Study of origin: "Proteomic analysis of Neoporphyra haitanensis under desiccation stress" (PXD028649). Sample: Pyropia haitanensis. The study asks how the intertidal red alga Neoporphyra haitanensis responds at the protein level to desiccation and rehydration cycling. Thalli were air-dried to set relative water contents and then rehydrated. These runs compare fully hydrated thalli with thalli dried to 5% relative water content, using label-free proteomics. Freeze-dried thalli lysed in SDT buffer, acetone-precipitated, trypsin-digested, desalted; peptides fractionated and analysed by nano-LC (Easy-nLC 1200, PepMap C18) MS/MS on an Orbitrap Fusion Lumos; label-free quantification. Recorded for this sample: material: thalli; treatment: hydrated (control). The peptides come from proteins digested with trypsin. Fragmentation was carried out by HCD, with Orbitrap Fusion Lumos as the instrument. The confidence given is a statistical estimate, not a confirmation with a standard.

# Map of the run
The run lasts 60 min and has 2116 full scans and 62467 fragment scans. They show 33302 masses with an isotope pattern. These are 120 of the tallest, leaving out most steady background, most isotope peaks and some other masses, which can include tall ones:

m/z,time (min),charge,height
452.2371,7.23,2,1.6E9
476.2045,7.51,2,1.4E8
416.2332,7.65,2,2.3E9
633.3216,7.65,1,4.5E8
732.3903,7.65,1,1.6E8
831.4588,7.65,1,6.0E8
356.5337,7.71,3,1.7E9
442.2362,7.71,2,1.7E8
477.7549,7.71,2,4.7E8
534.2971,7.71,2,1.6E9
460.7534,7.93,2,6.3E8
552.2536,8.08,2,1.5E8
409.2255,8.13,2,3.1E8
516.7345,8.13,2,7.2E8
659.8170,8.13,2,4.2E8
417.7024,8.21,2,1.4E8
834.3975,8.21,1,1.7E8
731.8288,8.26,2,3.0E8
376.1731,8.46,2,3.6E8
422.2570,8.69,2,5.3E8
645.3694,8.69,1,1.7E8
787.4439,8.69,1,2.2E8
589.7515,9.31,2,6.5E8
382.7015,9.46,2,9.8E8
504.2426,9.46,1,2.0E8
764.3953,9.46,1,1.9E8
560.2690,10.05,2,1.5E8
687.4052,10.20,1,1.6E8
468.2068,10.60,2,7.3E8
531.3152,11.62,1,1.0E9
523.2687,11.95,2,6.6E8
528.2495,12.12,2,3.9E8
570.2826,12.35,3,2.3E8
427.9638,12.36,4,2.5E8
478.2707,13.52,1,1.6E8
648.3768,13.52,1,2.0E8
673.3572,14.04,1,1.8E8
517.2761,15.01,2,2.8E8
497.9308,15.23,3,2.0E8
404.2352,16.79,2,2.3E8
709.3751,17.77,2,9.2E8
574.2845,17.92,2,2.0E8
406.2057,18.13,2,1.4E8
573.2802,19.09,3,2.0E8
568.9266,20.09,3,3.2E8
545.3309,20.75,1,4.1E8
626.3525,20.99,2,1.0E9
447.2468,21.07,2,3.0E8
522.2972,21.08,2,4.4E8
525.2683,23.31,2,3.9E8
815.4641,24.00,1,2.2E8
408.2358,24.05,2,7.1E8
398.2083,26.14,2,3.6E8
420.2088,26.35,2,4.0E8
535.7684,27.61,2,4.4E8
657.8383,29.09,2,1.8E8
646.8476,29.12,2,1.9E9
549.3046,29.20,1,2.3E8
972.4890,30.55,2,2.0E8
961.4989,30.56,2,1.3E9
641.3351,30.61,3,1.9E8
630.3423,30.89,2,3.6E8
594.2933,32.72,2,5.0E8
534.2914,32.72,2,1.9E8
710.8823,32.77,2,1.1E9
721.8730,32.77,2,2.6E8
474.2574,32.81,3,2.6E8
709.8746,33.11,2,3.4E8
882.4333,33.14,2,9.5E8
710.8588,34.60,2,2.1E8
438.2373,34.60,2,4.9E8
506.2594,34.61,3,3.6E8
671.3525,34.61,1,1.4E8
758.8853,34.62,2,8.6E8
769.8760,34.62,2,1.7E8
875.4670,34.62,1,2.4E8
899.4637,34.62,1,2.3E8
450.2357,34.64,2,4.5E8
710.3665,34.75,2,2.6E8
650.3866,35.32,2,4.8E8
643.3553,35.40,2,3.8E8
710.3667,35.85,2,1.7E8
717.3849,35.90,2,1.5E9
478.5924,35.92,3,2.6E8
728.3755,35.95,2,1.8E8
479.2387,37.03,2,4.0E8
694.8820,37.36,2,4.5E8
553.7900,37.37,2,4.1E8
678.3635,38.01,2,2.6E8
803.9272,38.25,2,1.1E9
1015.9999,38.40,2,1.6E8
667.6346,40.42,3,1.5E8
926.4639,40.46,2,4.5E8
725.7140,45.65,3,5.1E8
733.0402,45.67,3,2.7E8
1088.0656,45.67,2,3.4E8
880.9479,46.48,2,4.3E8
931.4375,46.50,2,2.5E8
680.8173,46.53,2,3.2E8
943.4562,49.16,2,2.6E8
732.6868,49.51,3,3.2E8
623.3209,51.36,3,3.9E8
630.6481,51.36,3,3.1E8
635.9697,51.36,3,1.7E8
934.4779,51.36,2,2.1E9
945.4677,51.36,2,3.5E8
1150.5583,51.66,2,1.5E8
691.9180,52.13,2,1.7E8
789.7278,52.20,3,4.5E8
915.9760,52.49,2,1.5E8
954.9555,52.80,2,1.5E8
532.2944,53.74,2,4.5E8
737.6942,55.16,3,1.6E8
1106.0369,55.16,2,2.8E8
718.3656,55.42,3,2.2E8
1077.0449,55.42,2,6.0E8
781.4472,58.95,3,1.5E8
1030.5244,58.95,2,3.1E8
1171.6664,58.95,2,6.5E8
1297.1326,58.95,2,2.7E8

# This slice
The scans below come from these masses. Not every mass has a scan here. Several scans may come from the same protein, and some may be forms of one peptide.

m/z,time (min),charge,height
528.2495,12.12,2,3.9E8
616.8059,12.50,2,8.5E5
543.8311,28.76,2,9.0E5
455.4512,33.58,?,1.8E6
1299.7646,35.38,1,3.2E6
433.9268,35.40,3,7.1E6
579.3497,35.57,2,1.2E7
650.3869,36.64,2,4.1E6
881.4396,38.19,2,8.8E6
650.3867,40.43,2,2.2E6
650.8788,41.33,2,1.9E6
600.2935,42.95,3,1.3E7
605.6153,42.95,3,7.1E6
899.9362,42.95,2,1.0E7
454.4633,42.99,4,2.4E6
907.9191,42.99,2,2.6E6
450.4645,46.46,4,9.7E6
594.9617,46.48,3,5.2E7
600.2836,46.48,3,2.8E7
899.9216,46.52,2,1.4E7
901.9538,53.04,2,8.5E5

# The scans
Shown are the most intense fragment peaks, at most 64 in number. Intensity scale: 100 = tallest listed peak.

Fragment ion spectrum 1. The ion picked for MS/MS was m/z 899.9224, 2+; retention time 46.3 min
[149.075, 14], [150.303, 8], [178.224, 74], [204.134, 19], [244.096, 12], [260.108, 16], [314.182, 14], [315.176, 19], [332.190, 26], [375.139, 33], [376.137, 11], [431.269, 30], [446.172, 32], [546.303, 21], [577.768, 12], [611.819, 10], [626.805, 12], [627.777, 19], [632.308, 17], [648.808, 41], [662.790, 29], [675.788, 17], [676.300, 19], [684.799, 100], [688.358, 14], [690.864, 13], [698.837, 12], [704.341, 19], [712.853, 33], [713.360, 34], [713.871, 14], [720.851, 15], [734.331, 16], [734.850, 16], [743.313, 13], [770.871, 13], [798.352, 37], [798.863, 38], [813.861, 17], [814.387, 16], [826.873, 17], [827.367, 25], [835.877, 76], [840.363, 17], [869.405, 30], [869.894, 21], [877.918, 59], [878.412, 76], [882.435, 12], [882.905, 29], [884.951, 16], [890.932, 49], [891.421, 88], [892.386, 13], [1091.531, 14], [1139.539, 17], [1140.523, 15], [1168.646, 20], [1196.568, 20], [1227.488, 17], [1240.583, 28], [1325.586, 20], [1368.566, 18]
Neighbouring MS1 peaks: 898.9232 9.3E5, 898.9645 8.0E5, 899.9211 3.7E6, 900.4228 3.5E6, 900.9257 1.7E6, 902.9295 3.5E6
Peak annotations: y2+ (204.13), b2+ (260.11), y3-H2O+ (314.18), y3+ (332.19), b3+ (375.14), y4+ (431.27), b4+ (446.17), y14-NH3++ (704.34), y14++ (712.85), y14++ isotope (713.36), y8+ (840.36), p-NH3++ (891.42), y11+ (1139.54), y12+ (1240.58), b13+ (1368.57)
Best match: MQDAITSVINAADVQGK + a calcium ion in place of two protons (+37.947 Da) (site open), probable
From: Allophycocyanin beta chain (apcB, P59857, Pyropia yezoensis)

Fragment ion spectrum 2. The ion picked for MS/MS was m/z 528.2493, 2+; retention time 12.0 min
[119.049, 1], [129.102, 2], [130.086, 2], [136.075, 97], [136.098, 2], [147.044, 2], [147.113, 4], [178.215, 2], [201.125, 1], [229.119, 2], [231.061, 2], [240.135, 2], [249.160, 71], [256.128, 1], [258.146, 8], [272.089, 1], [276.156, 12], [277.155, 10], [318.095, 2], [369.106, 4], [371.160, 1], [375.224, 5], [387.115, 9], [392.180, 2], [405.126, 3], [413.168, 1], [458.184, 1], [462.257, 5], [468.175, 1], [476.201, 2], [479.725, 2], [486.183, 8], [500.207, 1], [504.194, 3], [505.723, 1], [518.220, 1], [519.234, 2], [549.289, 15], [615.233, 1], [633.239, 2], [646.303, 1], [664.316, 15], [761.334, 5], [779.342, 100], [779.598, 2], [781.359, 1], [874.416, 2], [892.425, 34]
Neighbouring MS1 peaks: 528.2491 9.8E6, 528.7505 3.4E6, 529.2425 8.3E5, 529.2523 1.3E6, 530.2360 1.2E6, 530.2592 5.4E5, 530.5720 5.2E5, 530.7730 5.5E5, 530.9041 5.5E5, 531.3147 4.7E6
Peak annotations: y1-H2O+ (129.10), y1-NH3+ (130.09), Imm-Y (136.08), y1+ (147.11), int(LD-CO) (201.13), int(LD) (229.12), int(DD) (231.06), a2+ (249.16), y2-H2O+ (258.15), y2+ (276.16), b2+ (277.16), int(DDS) (318.10), y3+ (375.22), b3+ (392.18), int(DDSS) (405.13), y4+ (462.26), y5+ (549.29), y6-H2O+ (646.30), y6+ (664.32), y7-H2O+ (761.33), y7+ (779.34), y8-H2O+ (874.42), y8+ (892.43)
Best match: YLDDSSVEK, confident
From: Allophycocyanin beta chain (apcB, P59857, Pyropia yezoensis)

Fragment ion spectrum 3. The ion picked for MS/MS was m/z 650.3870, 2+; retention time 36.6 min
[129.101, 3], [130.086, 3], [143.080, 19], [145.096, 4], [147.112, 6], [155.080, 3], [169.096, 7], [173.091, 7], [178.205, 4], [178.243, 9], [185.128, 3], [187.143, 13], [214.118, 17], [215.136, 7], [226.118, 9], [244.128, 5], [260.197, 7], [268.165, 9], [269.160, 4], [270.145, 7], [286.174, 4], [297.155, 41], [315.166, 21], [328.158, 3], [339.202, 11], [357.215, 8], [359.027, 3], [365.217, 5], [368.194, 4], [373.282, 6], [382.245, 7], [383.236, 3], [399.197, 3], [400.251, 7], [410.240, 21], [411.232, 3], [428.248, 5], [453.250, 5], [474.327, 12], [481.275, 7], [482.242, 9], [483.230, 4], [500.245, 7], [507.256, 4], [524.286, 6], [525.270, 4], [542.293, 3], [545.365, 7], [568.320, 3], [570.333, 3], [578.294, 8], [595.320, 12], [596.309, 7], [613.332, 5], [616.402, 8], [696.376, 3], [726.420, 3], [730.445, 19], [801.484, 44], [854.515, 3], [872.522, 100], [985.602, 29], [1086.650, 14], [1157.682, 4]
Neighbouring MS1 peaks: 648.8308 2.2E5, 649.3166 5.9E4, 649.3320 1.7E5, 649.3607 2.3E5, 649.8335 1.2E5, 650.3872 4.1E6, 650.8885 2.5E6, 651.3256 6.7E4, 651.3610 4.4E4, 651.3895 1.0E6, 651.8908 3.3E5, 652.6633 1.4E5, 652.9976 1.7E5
Peak annotations: y1-H2O+ (129.10), y1-NH3+ (130.09), b2+ (143.08), int(AT-CO) (145.10), y1+ (147.11), int(AT-H2O) (155.08), int(AT) (173.09), int(IA) (185.13), b3+ (214.12), int(AAT-H2O) (226.12), int(AAT) (244.13), y2+ (260.20), int(ATI-H2O) (268.17), int(ATI) (286.17), b4-H2O+ (297.16), b4+ (315.17), int(AANA) (328.16), y7-NH3++ (357.22), y3+ (373.28), b5-H2O+ (410.24), b5+ (428.25), y4+ (474.33), b6-H2O+ (481.28), y5+ (545.37), b7+ (570.33), y6+ (616.40), y7+ (730.45), y8+ (801.48), y9-H2O+ (854.52), y9+ (872.52), y10+ (985.60), y11+ (1086.65), y12+ (1157.68)
Best match: AAATIAANAATIIK, confident
From: Allophycocyanin beta chain (apcB, P59857, Pyropia yezoensis)

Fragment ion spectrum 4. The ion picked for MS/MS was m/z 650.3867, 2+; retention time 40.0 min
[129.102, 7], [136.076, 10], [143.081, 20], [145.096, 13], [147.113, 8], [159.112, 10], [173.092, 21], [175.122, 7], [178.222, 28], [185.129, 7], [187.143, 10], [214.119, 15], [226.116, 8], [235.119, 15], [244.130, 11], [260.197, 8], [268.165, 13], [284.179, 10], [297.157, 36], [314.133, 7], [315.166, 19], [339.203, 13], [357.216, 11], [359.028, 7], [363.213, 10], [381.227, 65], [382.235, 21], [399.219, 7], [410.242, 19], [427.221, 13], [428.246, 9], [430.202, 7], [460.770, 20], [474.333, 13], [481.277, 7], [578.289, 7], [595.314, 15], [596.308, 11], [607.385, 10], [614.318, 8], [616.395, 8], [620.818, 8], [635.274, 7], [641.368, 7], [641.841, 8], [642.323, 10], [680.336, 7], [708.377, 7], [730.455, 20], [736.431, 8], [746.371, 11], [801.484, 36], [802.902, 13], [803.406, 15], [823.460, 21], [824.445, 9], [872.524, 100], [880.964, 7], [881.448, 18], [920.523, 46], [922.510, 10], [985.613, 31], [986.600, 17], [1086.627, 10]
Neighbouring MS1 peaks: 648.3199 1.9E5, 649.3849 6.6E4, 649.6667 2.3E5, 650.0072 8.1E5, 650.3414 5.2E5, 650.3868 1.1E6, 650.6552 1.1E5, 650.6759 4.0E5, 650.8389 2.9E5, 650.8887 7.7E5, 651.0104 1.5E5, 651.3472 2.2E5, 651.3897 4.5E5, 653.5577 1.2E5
Same precursor as scan 3, but 3 min later. Recurring here: that scan's y1+, y2+, y4+, y6+, y7+, y8+, y9+ and y10+.
Peak annotations: y1-H2O+ (129.10), b2+ (143.08), y1+ (147.11), b3+ (214.12), int(AAT-H2O) (226.12), int(AAT) (244.13), y2+ (260.20), b4-H2O+ (297.16), b4+ (315.17), y7-NH3++ (357.22), b5-H2O+ (410.24), b5+ (428.25), y4+ (474.33), b6-H2O+ (481.28), y6+ (616.40), p-H2O++ (641.37), y7+ (730.46), y8+ (801.48), y9+ (872.52), y10+ (985.61)
Best match: AAATIAANAATIIK, confident
From: Allophycocyanin beta chain (apcB, P59857, Pyropia yezoensis)

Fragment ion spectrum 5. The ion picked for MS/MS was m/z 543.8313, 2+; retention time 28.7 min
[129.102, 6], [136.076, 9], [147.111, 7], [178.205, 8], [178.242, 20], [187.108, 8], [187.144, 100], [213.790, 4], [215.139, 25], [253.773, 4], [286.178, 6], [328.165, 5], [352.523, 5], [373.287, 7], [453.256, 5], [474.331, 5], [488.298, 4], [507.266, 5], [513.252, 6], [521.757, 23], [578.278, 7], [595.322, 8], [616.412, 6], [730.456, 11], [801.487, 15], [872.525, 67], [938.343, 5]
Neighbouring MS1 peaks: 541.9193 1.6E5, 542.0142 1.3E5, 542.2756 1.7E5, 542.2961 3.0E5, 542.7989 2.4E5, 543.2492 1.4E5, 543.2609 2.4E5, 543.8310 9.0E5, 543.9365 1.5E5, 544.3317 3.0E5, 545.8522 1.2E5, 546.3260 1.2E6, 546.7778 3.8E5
Relative to scan 4, the neutral mass is about 213.11 Da lighter. Shared peaks include that scan's y1+, y4+, y7+, y8+ and y9+. Moved by the same mass: scan 4's b5+ to 215.14 (b2+ here).
Peak annotations: y1-H2O+ (129.10), y1+ (147.11), a2+ (187.14), b2+ (215.14), b3+ (286.18), int(AANA) (328.17), y3+ (373.29), b5-H2O+ (453.26), y4+ (474.33), b7-H2O+ (595.32), y6+ (616.41), y7+ (730.46), y8+ (801.49), y9+ (872.53)
Best match: TIAANAATIIK, confident
From: Allophycocyanin beta chain (apcB, P59857, Pyropia yezoensis)

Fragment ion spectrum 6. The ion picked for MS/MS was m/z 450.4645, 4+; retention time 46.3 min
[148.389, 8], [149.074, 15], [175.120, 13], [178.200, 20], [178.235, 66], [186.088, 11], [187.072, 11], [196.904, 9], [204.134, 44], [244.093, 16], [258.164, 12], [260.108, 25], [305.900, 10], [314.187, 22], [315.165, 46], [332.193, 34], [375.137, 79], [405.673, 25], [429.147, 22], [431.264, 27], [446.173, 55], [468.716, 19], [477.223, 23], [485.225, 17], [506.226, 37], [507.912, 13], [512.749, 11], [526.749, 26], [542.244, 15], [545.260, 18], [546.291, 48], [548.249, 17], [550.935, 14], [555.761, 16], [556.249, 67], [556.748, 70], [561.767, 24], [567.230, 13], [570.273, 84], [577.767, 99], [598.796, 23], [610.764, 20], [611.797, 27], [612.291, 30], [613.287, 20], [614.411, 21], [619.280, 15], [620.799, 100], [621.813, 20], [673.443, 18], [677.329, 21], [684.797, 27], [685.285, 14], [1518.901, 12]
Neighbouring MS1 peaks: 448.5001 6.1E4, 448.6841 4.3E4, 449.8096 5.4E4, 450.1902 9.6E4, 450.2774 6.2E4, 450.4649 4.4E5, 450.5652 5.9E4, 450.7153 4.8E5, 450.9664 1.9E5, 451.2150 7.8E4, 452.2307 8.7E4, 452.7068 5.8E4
Same neutral mass as scan 1, in a different charge state and at about the same time. The peaks in common include scan 1's b2+, b3+, b4+, y2+, y3+ and y4+.
Peak annotations: int(NA) (186.09), int(DA) (187.07), y2+ (204.13), int(QD) (244.09), b2+ (260.11), y3-NH3+ (315.17), y3+ (332.19), b3+ (375.14), b4-NH3+ (429.15), y4+ (431.26), b4+ (446.17), y9-NH3++ (468.72), y9++ (477.22), y10++ (526.75), y11-NH3++ (561.77), y11++ (570.27), y12-H2O++ (611.80), y12-NH3++ (612.29), y12++ (620.80), y13++ (677.33)
Best match: MQDAITSVINAADVQGK and a calcium ion in place of two protons (+37.947 Da), position not fixed by the fragments, probable
From: Allophycocyanin beta chain (apcB, P59857, Pyropia yezoensis)

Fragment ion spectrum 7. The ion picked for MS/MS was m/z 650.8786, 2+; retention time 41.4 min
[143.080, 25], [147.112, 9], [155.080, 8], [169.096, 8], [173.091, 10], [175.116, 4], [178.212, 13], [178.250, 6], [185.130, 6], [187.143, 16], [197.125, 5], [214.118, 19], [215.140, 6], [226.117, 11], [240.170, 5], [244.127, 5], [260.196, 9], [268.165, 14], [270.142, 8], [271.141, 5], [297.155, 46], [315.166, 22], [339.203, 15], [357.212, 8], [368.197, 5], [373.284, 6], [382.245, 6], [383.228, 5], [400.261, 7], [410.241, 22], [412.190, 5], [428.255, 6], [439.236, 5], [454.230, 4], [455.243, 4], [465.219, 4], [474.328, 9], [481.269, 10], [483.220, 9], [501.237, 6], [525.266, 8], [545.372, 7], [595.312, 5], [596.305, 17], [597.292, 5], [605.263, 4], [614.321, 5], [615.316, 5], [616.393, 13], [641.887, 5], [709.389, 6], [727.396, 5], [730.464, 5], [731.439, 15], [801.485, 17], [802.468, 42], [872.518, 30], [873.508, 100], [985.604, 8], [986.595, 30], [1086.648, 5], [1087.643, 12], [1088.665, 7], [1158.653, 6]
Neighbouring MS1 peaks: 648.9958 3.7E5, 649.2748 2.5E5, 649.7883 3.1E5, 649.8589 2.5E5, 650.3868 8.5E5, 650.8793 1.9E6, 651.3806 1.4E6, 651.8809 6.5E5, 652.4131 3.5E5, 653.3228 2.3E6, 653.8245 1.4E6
Compared with scan 3, this peptide measures about 0.98 Da heavier. Shared peaks include scan 3's b4+, b5+, y1+, y2+, y3+, y4+, y5+ and y6+. Shifted by that mass: scan 3's y7+ to 731.44, y8+ to 802.47, y9+ to 873.51, y10+ to 986.60, y11+ to 1087.64.
Peak annotations: b2+ (143.08), y1+ (147.11), int(AT-H2O) (155.08), int(AT) (173.09), int(IA) (185.13), int(TI-CO) (187.14), b3+ (214.12), int(TI) (215.14), int(AAT-H2O) (226.12), int(AAT) (244.13), y2+ (260.20), b4-H2O+ (297.16), b4+ (315.17), y7-H2O++ (357.21), y3+ (373.28), b5-H2O+ (410.24), b5+ (428.26), y4+ (474.33), b6-H2O+ (481.27), y5+ (545.37), y6+ (616.39), y7+ (731.44), y8+ (802.47), y9+ (873.51), y10+ (986.60), y11+ (1087.64), y12+ (1158.65)
Best match: AAATIAAN[+0.9840]AATIIK, confident
From: Allophycocyanin beta chain (apcB, P59857, Pyropia yezoensis)

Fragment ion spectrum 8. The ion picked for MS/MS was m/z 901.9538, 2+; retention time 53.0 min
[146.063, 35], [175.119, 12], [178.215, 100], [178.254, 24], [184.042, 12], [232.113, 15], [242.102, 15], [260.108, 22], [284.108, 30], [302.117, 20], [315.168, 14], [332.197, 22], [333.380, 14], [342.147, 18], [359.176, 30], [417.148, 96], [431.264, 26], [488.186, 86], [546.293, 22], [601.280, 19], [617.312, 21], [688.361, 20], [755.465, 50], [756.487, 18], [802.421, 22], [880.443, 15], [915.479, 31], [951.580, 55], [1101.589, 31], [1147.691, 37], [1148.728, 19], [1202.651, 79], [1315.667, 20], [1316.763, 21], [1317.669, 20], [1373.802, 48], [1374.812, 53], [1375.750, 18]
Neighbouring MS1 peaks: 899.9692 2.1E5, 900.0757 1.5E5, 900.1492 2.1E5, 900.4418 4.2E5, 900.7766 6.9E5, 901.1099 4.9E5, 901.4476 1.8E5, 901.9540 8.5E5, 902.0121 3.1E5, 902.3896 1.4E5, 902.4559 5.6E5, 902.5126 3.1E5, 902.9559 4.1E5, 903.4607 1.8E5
Peak annotations: a1+ (146.06), b2-H2O+ (284.11), b2+ (302.12), y3-NH3+ (315.17), y3+ (332.20), b3+ (417.15), y4+ (431.26), b4+ (488.19), y5+ (546.29), y7+ (688.36), y8+ (802.42), y11+ (1101.59), y12+ (1202.65)
Best match: [+42.0106]-MQDAITSVINAADVQGK, confident
From: Allophycocyanin beta chain (apcB, P59857, Pyropia yezoensis)

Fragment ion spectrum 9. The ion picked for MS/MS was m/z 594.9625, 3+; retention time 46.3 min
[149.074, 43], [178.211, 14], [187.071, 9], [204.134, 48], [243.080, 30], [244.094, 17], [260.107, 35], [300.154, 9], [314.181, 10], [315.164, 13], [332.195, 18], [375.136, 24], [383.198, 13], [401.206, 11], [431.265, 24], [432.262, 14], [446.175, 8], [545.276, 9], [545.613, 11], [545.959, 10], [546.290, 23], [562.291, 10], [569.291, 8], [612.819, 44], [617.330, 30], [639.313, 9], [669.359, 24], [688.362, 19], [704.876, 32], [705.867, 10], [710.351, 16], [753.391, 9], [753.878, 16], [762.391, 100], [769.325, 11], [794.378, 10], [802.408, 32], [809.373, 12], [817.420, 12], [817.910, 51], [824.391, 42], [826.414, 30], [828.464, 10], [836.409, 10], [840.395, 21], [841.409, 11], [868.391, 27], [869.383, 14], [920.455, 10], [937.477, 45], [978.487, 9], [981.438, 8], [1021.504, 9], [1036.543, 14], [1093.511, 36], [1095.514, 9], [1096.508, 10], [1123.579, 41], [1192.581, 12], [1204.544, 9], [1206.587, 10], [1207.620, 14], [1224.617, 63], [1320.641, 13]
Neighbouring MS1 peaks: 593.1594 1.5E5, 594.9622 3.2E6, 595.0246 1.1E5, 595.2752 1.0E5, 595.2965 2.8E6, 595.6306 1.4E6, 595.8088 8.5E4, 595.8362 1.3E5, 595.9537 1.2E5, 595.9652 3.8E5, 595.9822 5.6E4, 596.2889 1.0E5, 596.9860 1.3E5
Peak annotations: nothing assigned
Best match: no confident match

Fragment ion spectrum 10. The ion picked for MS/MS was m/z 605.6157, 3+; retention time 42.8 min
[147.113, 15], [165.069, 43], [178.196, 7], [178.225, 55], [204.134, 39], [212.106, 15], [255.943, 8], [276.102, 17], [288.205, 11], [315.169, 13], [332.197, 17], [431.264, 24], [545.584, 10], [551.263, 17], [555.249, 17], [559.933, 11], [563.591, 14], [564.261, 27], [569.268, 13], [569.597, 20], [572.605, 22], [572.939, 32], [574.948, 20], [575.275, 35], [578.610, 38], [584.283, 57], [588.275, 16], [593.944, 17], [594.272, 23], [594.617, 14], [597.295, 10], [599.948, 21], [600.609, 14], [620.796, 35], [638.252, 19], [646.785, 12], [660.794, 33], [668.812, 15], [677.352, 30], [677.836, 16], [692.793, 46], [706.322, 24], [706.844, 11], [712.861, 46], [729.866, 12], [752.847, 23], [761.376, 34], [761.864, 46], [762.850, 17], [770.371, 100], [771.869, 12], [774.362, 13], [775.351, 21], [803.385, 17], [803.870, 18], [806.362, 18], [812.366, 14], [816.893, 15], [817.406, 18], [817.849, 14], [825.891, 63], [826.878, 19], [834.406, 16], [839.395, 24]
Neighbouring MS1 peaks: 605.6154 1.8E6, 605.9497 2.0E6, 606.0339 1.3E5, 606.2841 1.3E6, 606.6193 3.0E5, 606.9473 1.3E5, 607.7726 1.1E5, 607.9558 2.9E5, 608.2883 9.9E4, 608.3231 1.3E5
Relative to scan 1, this peptide measures about 16.00 Da heavier. Shared peaks include scan 1's y2+, y3+, y4+ and y14++. Moved by the same mass: scan 1's b2+ to 276.10.
Peak annotations: y1+ (147.11), y2+ (204.13), b2-CH4SO+ (212.11), b2+ (276.10), y3-NH3+ (315.17), y3+ (332.20), y4+ (431.26), p-CH4SO+++ (584.28), p-NH3+++ (599.95), y12++ (620.80), y6-NH3+ (638.25), y13-NH3++ (668.81), y14++ (712.86), y15-H2O++ (761.38), y15-NH3++ (761.86), y15++ (770.37), y16-NH3++ (825.89), y16++ (834.41)
Best match: M[+15.9949]QDAITSVINAADVQGK and a calcium ion in place of two protons (+37.947 Da), position not fixed by the fragments, probable
From: Allophycocyanin beta chain (apcB, P59857, Pyropia yezoensis)

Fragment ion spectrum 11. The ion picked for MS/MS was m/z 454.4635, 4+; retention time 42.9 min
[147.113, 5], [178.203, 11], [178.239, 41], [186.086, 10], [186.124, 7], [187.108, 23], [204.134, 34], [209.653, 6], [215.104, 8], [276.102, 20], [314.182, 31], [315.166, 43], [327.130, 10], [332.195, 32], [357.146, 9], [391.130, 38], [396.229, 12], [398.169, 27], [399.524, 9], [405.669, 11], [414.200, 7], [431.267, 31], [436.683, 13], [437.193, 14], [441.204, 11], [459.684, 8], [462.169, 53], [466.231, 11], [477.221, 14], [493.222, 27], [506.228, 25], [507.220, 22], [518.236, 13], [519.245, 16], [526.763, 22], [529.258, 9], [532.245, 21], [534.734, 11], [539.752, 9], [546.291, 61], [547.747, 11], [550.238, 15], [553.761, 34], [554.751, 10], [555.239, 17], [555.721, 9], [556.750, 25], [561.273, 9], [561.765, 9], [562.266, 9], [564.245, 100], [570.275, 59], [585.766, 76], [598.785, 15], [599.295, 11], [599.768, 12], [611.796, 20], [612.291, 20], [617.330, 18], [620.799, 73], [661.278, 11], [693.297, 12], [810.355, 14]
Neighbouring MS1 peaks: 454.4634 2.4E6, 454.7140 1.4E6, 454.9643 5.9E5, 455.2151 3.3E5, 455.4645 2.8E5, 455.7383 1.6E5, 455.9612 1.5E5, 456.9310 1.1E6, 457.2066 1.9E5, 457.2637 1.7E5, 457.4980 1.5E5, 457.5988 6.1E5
Same neutral mass and time as scan 10, whose b2+, y2+, y3+, y4+ and y12++ recur. So this is probably the same peptide, though this scan can't settle it alone.
Peak annotations: nothing assigned
Best match: unidentified

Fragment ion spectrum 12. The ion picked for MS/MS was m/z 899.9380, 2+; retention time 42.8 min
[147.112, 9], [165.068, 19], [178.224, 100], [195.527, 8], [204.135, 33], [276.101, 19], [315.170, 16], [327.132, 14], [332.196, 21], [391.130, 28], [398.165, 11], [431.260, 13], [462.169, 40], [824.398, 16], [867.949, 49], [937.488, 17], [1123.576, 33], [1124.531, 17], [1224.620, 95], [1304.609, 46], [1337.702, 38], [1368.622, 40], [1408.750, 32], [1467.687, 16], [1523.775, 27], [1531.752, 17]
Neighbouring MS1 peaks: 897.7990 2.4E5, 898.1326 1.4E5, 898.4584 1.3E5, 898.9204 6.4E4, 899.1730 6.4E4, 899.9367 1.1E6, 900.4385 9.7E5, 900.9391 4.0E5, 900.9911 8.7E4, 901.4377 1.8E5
Compared with scan 10, the neutral mass is about 15.96 Da lighter. The peaks in common include that scan's b2+, y1+, y2+, y3+ and y4+.
Peak annotations: y1+ (147.11), y2+ (204.14), b2+ (276.10), y3-NH3+ (315.17), b3-CH4SO+ (327.13), y3+ (332.20), b3+ (391.13), y4+ (431.26), b4+ (462.17), y8+ (824.40), y9+ (937.49), y11+ (1123.58), y12+ (1224.62), b13-CH4SO+ (1304.61), y13+ (1337.70), b13+ (1368.62), y14+ (1408.75), b14+ (1467.69), y15+ (1523.78), b15-CH4SO+ (1531.75)
Best match: M[+15.9949]QDAITSVINAADVQGK and a sodium ion in place of a proton (+21.982 Da), position not fixed by the fragments, probable
From: Allophycocyanin beta chain (apcB, P59857, Pyropia yezoensis)

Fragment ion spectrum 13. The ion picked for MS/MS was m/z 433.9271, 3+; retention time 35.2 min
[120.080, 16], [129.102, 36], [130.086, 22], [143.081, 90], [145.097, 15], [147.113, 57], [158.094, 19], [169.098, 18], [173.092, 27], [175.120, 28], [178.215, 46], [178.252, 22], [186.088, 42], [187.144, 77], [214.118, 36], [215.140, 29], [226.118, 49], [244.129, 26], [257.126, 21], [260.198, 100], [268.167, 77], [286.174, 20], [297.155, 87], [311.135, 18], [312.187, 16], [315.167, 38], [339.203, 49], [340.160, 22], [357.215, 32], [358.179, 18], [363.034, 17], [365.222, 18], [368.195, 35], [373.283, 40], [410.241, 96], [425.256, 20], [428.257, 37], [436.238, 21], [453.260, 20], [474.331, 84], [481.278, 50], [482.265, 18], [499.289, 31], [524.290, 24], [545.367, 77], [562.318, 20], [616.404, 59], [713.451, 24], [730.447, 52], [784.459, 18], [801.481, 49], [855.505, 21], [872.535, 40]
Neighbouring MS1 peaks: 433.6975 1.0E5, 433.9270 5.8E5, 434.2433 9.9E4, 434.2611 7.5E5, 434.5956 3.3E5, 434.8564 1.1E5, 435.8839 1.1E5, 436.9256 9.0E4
The same neutral mass as scan 3, at another charge. Recurring here: scan 3's y2+, y3+, y4+, y5+, y6+, y7+, y8+ and y9+.
Peak annotations: y1-H2O+ (129.10), y1-NH3+ (130.09), b2+ (143.08), int(AT-CO) (145.10), y1+ (147.11), int(AN-CO) (158.09), int(AT) (173.09), int(AN) (186.09), y3++ (187.14), b3+ (214.12), int(TI) (215.14), int(AAT-H2O) (226.12), int(AAT) (244.13), int(AAN) (257.13), y2+ (260.20), b4-H2O+ (297.16), b4+ (315.17), y7-NH3++ (357.22), y3+ (373.28), b5-H2O+ (410.24), b5+ (428.26), y4+ (474.33), b6-H2O+ (481.28), b6+ (499.29), y5+ (545.37), y6+ (616.40), y7+ (730.45), y8-NH3+ (784.46), y8+ (801.48), y9-NH3+ (855.51), y9+ (872.54)
Best match: AAATIAANAATIIK, confident
From: Allophycocyanin beta chain (apcB, P59857, Pyropia yezoensis)

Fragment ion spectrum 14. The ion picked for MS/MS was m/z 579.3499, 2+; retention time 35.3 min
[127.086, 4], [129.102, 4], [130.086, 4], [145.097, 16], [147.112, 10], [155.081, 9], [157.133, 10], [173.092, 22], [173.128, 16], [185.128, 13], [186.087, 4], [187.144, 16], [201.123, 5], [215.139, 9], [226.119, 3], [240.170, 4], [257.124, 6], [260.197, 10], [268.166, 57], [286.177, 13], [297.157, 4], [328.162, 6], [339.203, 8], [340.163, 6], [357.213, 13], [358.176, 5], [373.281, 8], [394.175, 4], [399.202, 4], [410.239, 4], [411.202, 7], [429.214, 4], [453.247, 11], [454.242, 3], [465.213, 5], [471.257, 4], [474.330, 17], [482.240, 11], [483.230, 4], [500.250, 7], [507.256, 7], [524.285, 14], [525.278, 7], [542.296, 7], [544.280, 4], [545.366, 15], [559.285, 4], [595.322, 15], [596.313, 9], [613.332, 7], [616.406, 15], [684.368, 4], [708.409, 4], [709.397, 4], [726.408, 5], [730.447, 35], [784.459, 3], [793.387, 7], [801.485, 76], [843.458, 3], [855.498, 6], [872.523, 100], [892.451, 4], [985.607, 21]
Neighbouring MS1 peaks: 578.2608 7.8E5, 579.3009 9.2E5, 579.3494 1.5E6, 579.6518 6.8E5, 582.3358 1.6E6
Against scan 5, the neutral mass is about 71.04 Da heavier. Shared peaks include that scan's y1+, y3+, y4+, y6+, y7+, y8+ and y9+. Shifted by that mass: scan 5's b2+ to 286.18 (b3+ here), b3+ to 357.21 (b4+ here).
Peak annotations: y1-H2O+ (129.10), y1-NH3+ (130.09), a2+ (145.10), y1+ (147.11), b2-H2O+ (155.08), int(IA-CO) (157.13), b2+ (173.09), int(IA) (185.13), int(AN) (186.09), int(TI-CO) (187.14), int(TI) (215.14), int(AAN) (257.12), y2+ (260.20), b3-H2O+ (268.17), b3+ (286.18), int(AANA) (328.16), b4-H2O+ (339.20), b4+ (357.21), y3+ (373.28), b5-H2O+ (410.24), y4+ (474.33), b6-H2O+ (524.29), b6+ (542.30), y5+ (545.37), b7-H2O+ (595.32), b7+ (613.33), y6+ (616.41), b8+ (684.37), y7+ (730.45), y8-NH3+ (784.46), y8+ (801.49), y9-NH3+ (855.50), y9+ (872.52), y10+ (985.61)
Best match: ATIAANAATIIK, confident
From: Allophycocyanin beta chain (apcB, P59857, Pyropia yezoensis)

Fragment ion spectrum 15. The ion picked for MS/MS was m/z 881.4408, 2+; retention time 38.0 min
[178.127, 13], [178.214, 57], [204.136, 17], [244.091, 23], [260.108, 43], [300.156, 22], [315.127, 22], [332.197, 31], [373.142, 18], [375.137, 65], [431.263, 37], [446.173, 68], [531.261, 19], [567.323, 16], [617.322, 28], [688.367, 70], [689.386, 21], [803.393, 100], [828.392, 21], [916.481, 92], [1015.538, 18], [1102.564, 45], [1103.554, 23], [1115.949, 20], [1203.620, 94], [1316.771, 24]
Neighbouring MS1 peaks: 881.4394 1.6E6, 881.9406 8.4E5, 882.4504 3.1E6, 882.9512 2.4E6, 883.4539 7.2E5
Compared with scan 6, this peptide measures about 36.96 Da lighter. The peaks in common include that scan's b2+, b3+, b4+, y2+, y3+ and y4+.
Peak annotations: y2+ (204.14), b2+ (260.11), int(DAI) (300.16), y3+ (332.20), b3+ (375.14), y4+ (431.26), b4+ (446.17), y6+ (617.32), y7+ (688.37), y8+ (803.39), b8-H2O+ (828.39), y9+ (916.48), y10+ (1015.54), y11+ (1102.56), y12+ (1203.62)
Best match: MQDAITSVIN[+0.9840]AADVQGK, confident
From: Allophycocyanin beta chain (apcB, P59857, Pyropia yezoensis)

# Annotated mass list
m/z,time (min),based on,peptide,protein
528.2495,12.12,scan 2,YLDDSSVEK,apcB
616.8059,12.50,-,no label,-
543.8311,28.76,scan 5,TIAANAATIIK,apcB
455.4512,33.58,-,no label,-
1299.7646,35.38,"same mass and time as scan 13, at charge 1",AAATIAANAATIIK,apcB
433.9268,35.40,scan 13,AAATIAANAATIIK,apcB
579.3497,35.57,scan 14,ATIAANAATIIK,apcB
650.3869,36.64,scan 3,AAATIAANAATIIK,apcB
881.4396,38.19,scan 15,MQDAITSVIN[+0.9840]AADVQGK,apcB
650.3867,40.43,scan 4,AAATIAANAATIIK,apcB
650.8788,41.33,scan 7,AAATIAAN[+0.9840]AATIIK,apcB
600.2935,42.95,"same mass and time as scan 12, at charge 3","M[+15.9949]QDAITSVINAADVQGK, carrying a sodium ion in place of a proton (+21.982 Da) at an undetermined site",apcB
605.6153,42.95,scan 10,"M[+15.9949]QDAITSVINAADVQGK, carrying a calcium ion in place of two protons (+37.947 Da) at an undetermined site",apcB
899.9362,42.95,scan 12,"M[+15.9949]QDAITSVINAADVQGK and a sodium ion in place of a proton (+21.982 Da), position not fixed by the fragments",apcB
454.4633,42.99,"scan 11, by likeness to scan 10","M[+15.9949]QDAITSVINAADVQGK plus a calcium ion in place of two protons (+37.947 Da), site not determined",apcB
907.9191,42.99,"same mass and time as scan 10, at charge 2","M[+15.9949]QDAITSVINAADVQGK and a calcium ion in place of two protons (+37.947 Da), position not fixed by the fragments",apcB
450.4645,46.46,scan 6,"MQDAITSVINAADVQGK plus a calcium ion in place of two protons (+37.947 Da), site not determined",apcB
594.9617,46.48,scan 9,no label,-
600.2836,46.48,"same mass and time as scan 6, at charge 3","MQDAITSVINAADVQGK, carrying a calcium ion in place of two protons (+37.947 Da) at an undetermined site",apcB
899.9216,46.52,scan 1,"MQDAITSVINAADVQGK plus a calcium ion in place of two protons (+37.947 Da), site not determined",apcB
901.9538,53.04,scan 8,[+42.0106]-MQDAITSVINAADVQGK,apcB

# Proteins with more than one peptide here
- Scans 1, 2, 3, 4, 5, 6, 7, 8, 10, 12, 13, 14 and 15: 5 peptides of Allophycocyanin beta chain (apcB, P59857, Pyropia yezoensis). These scans cover residues 1-26 and 40-53 of its 161 residues.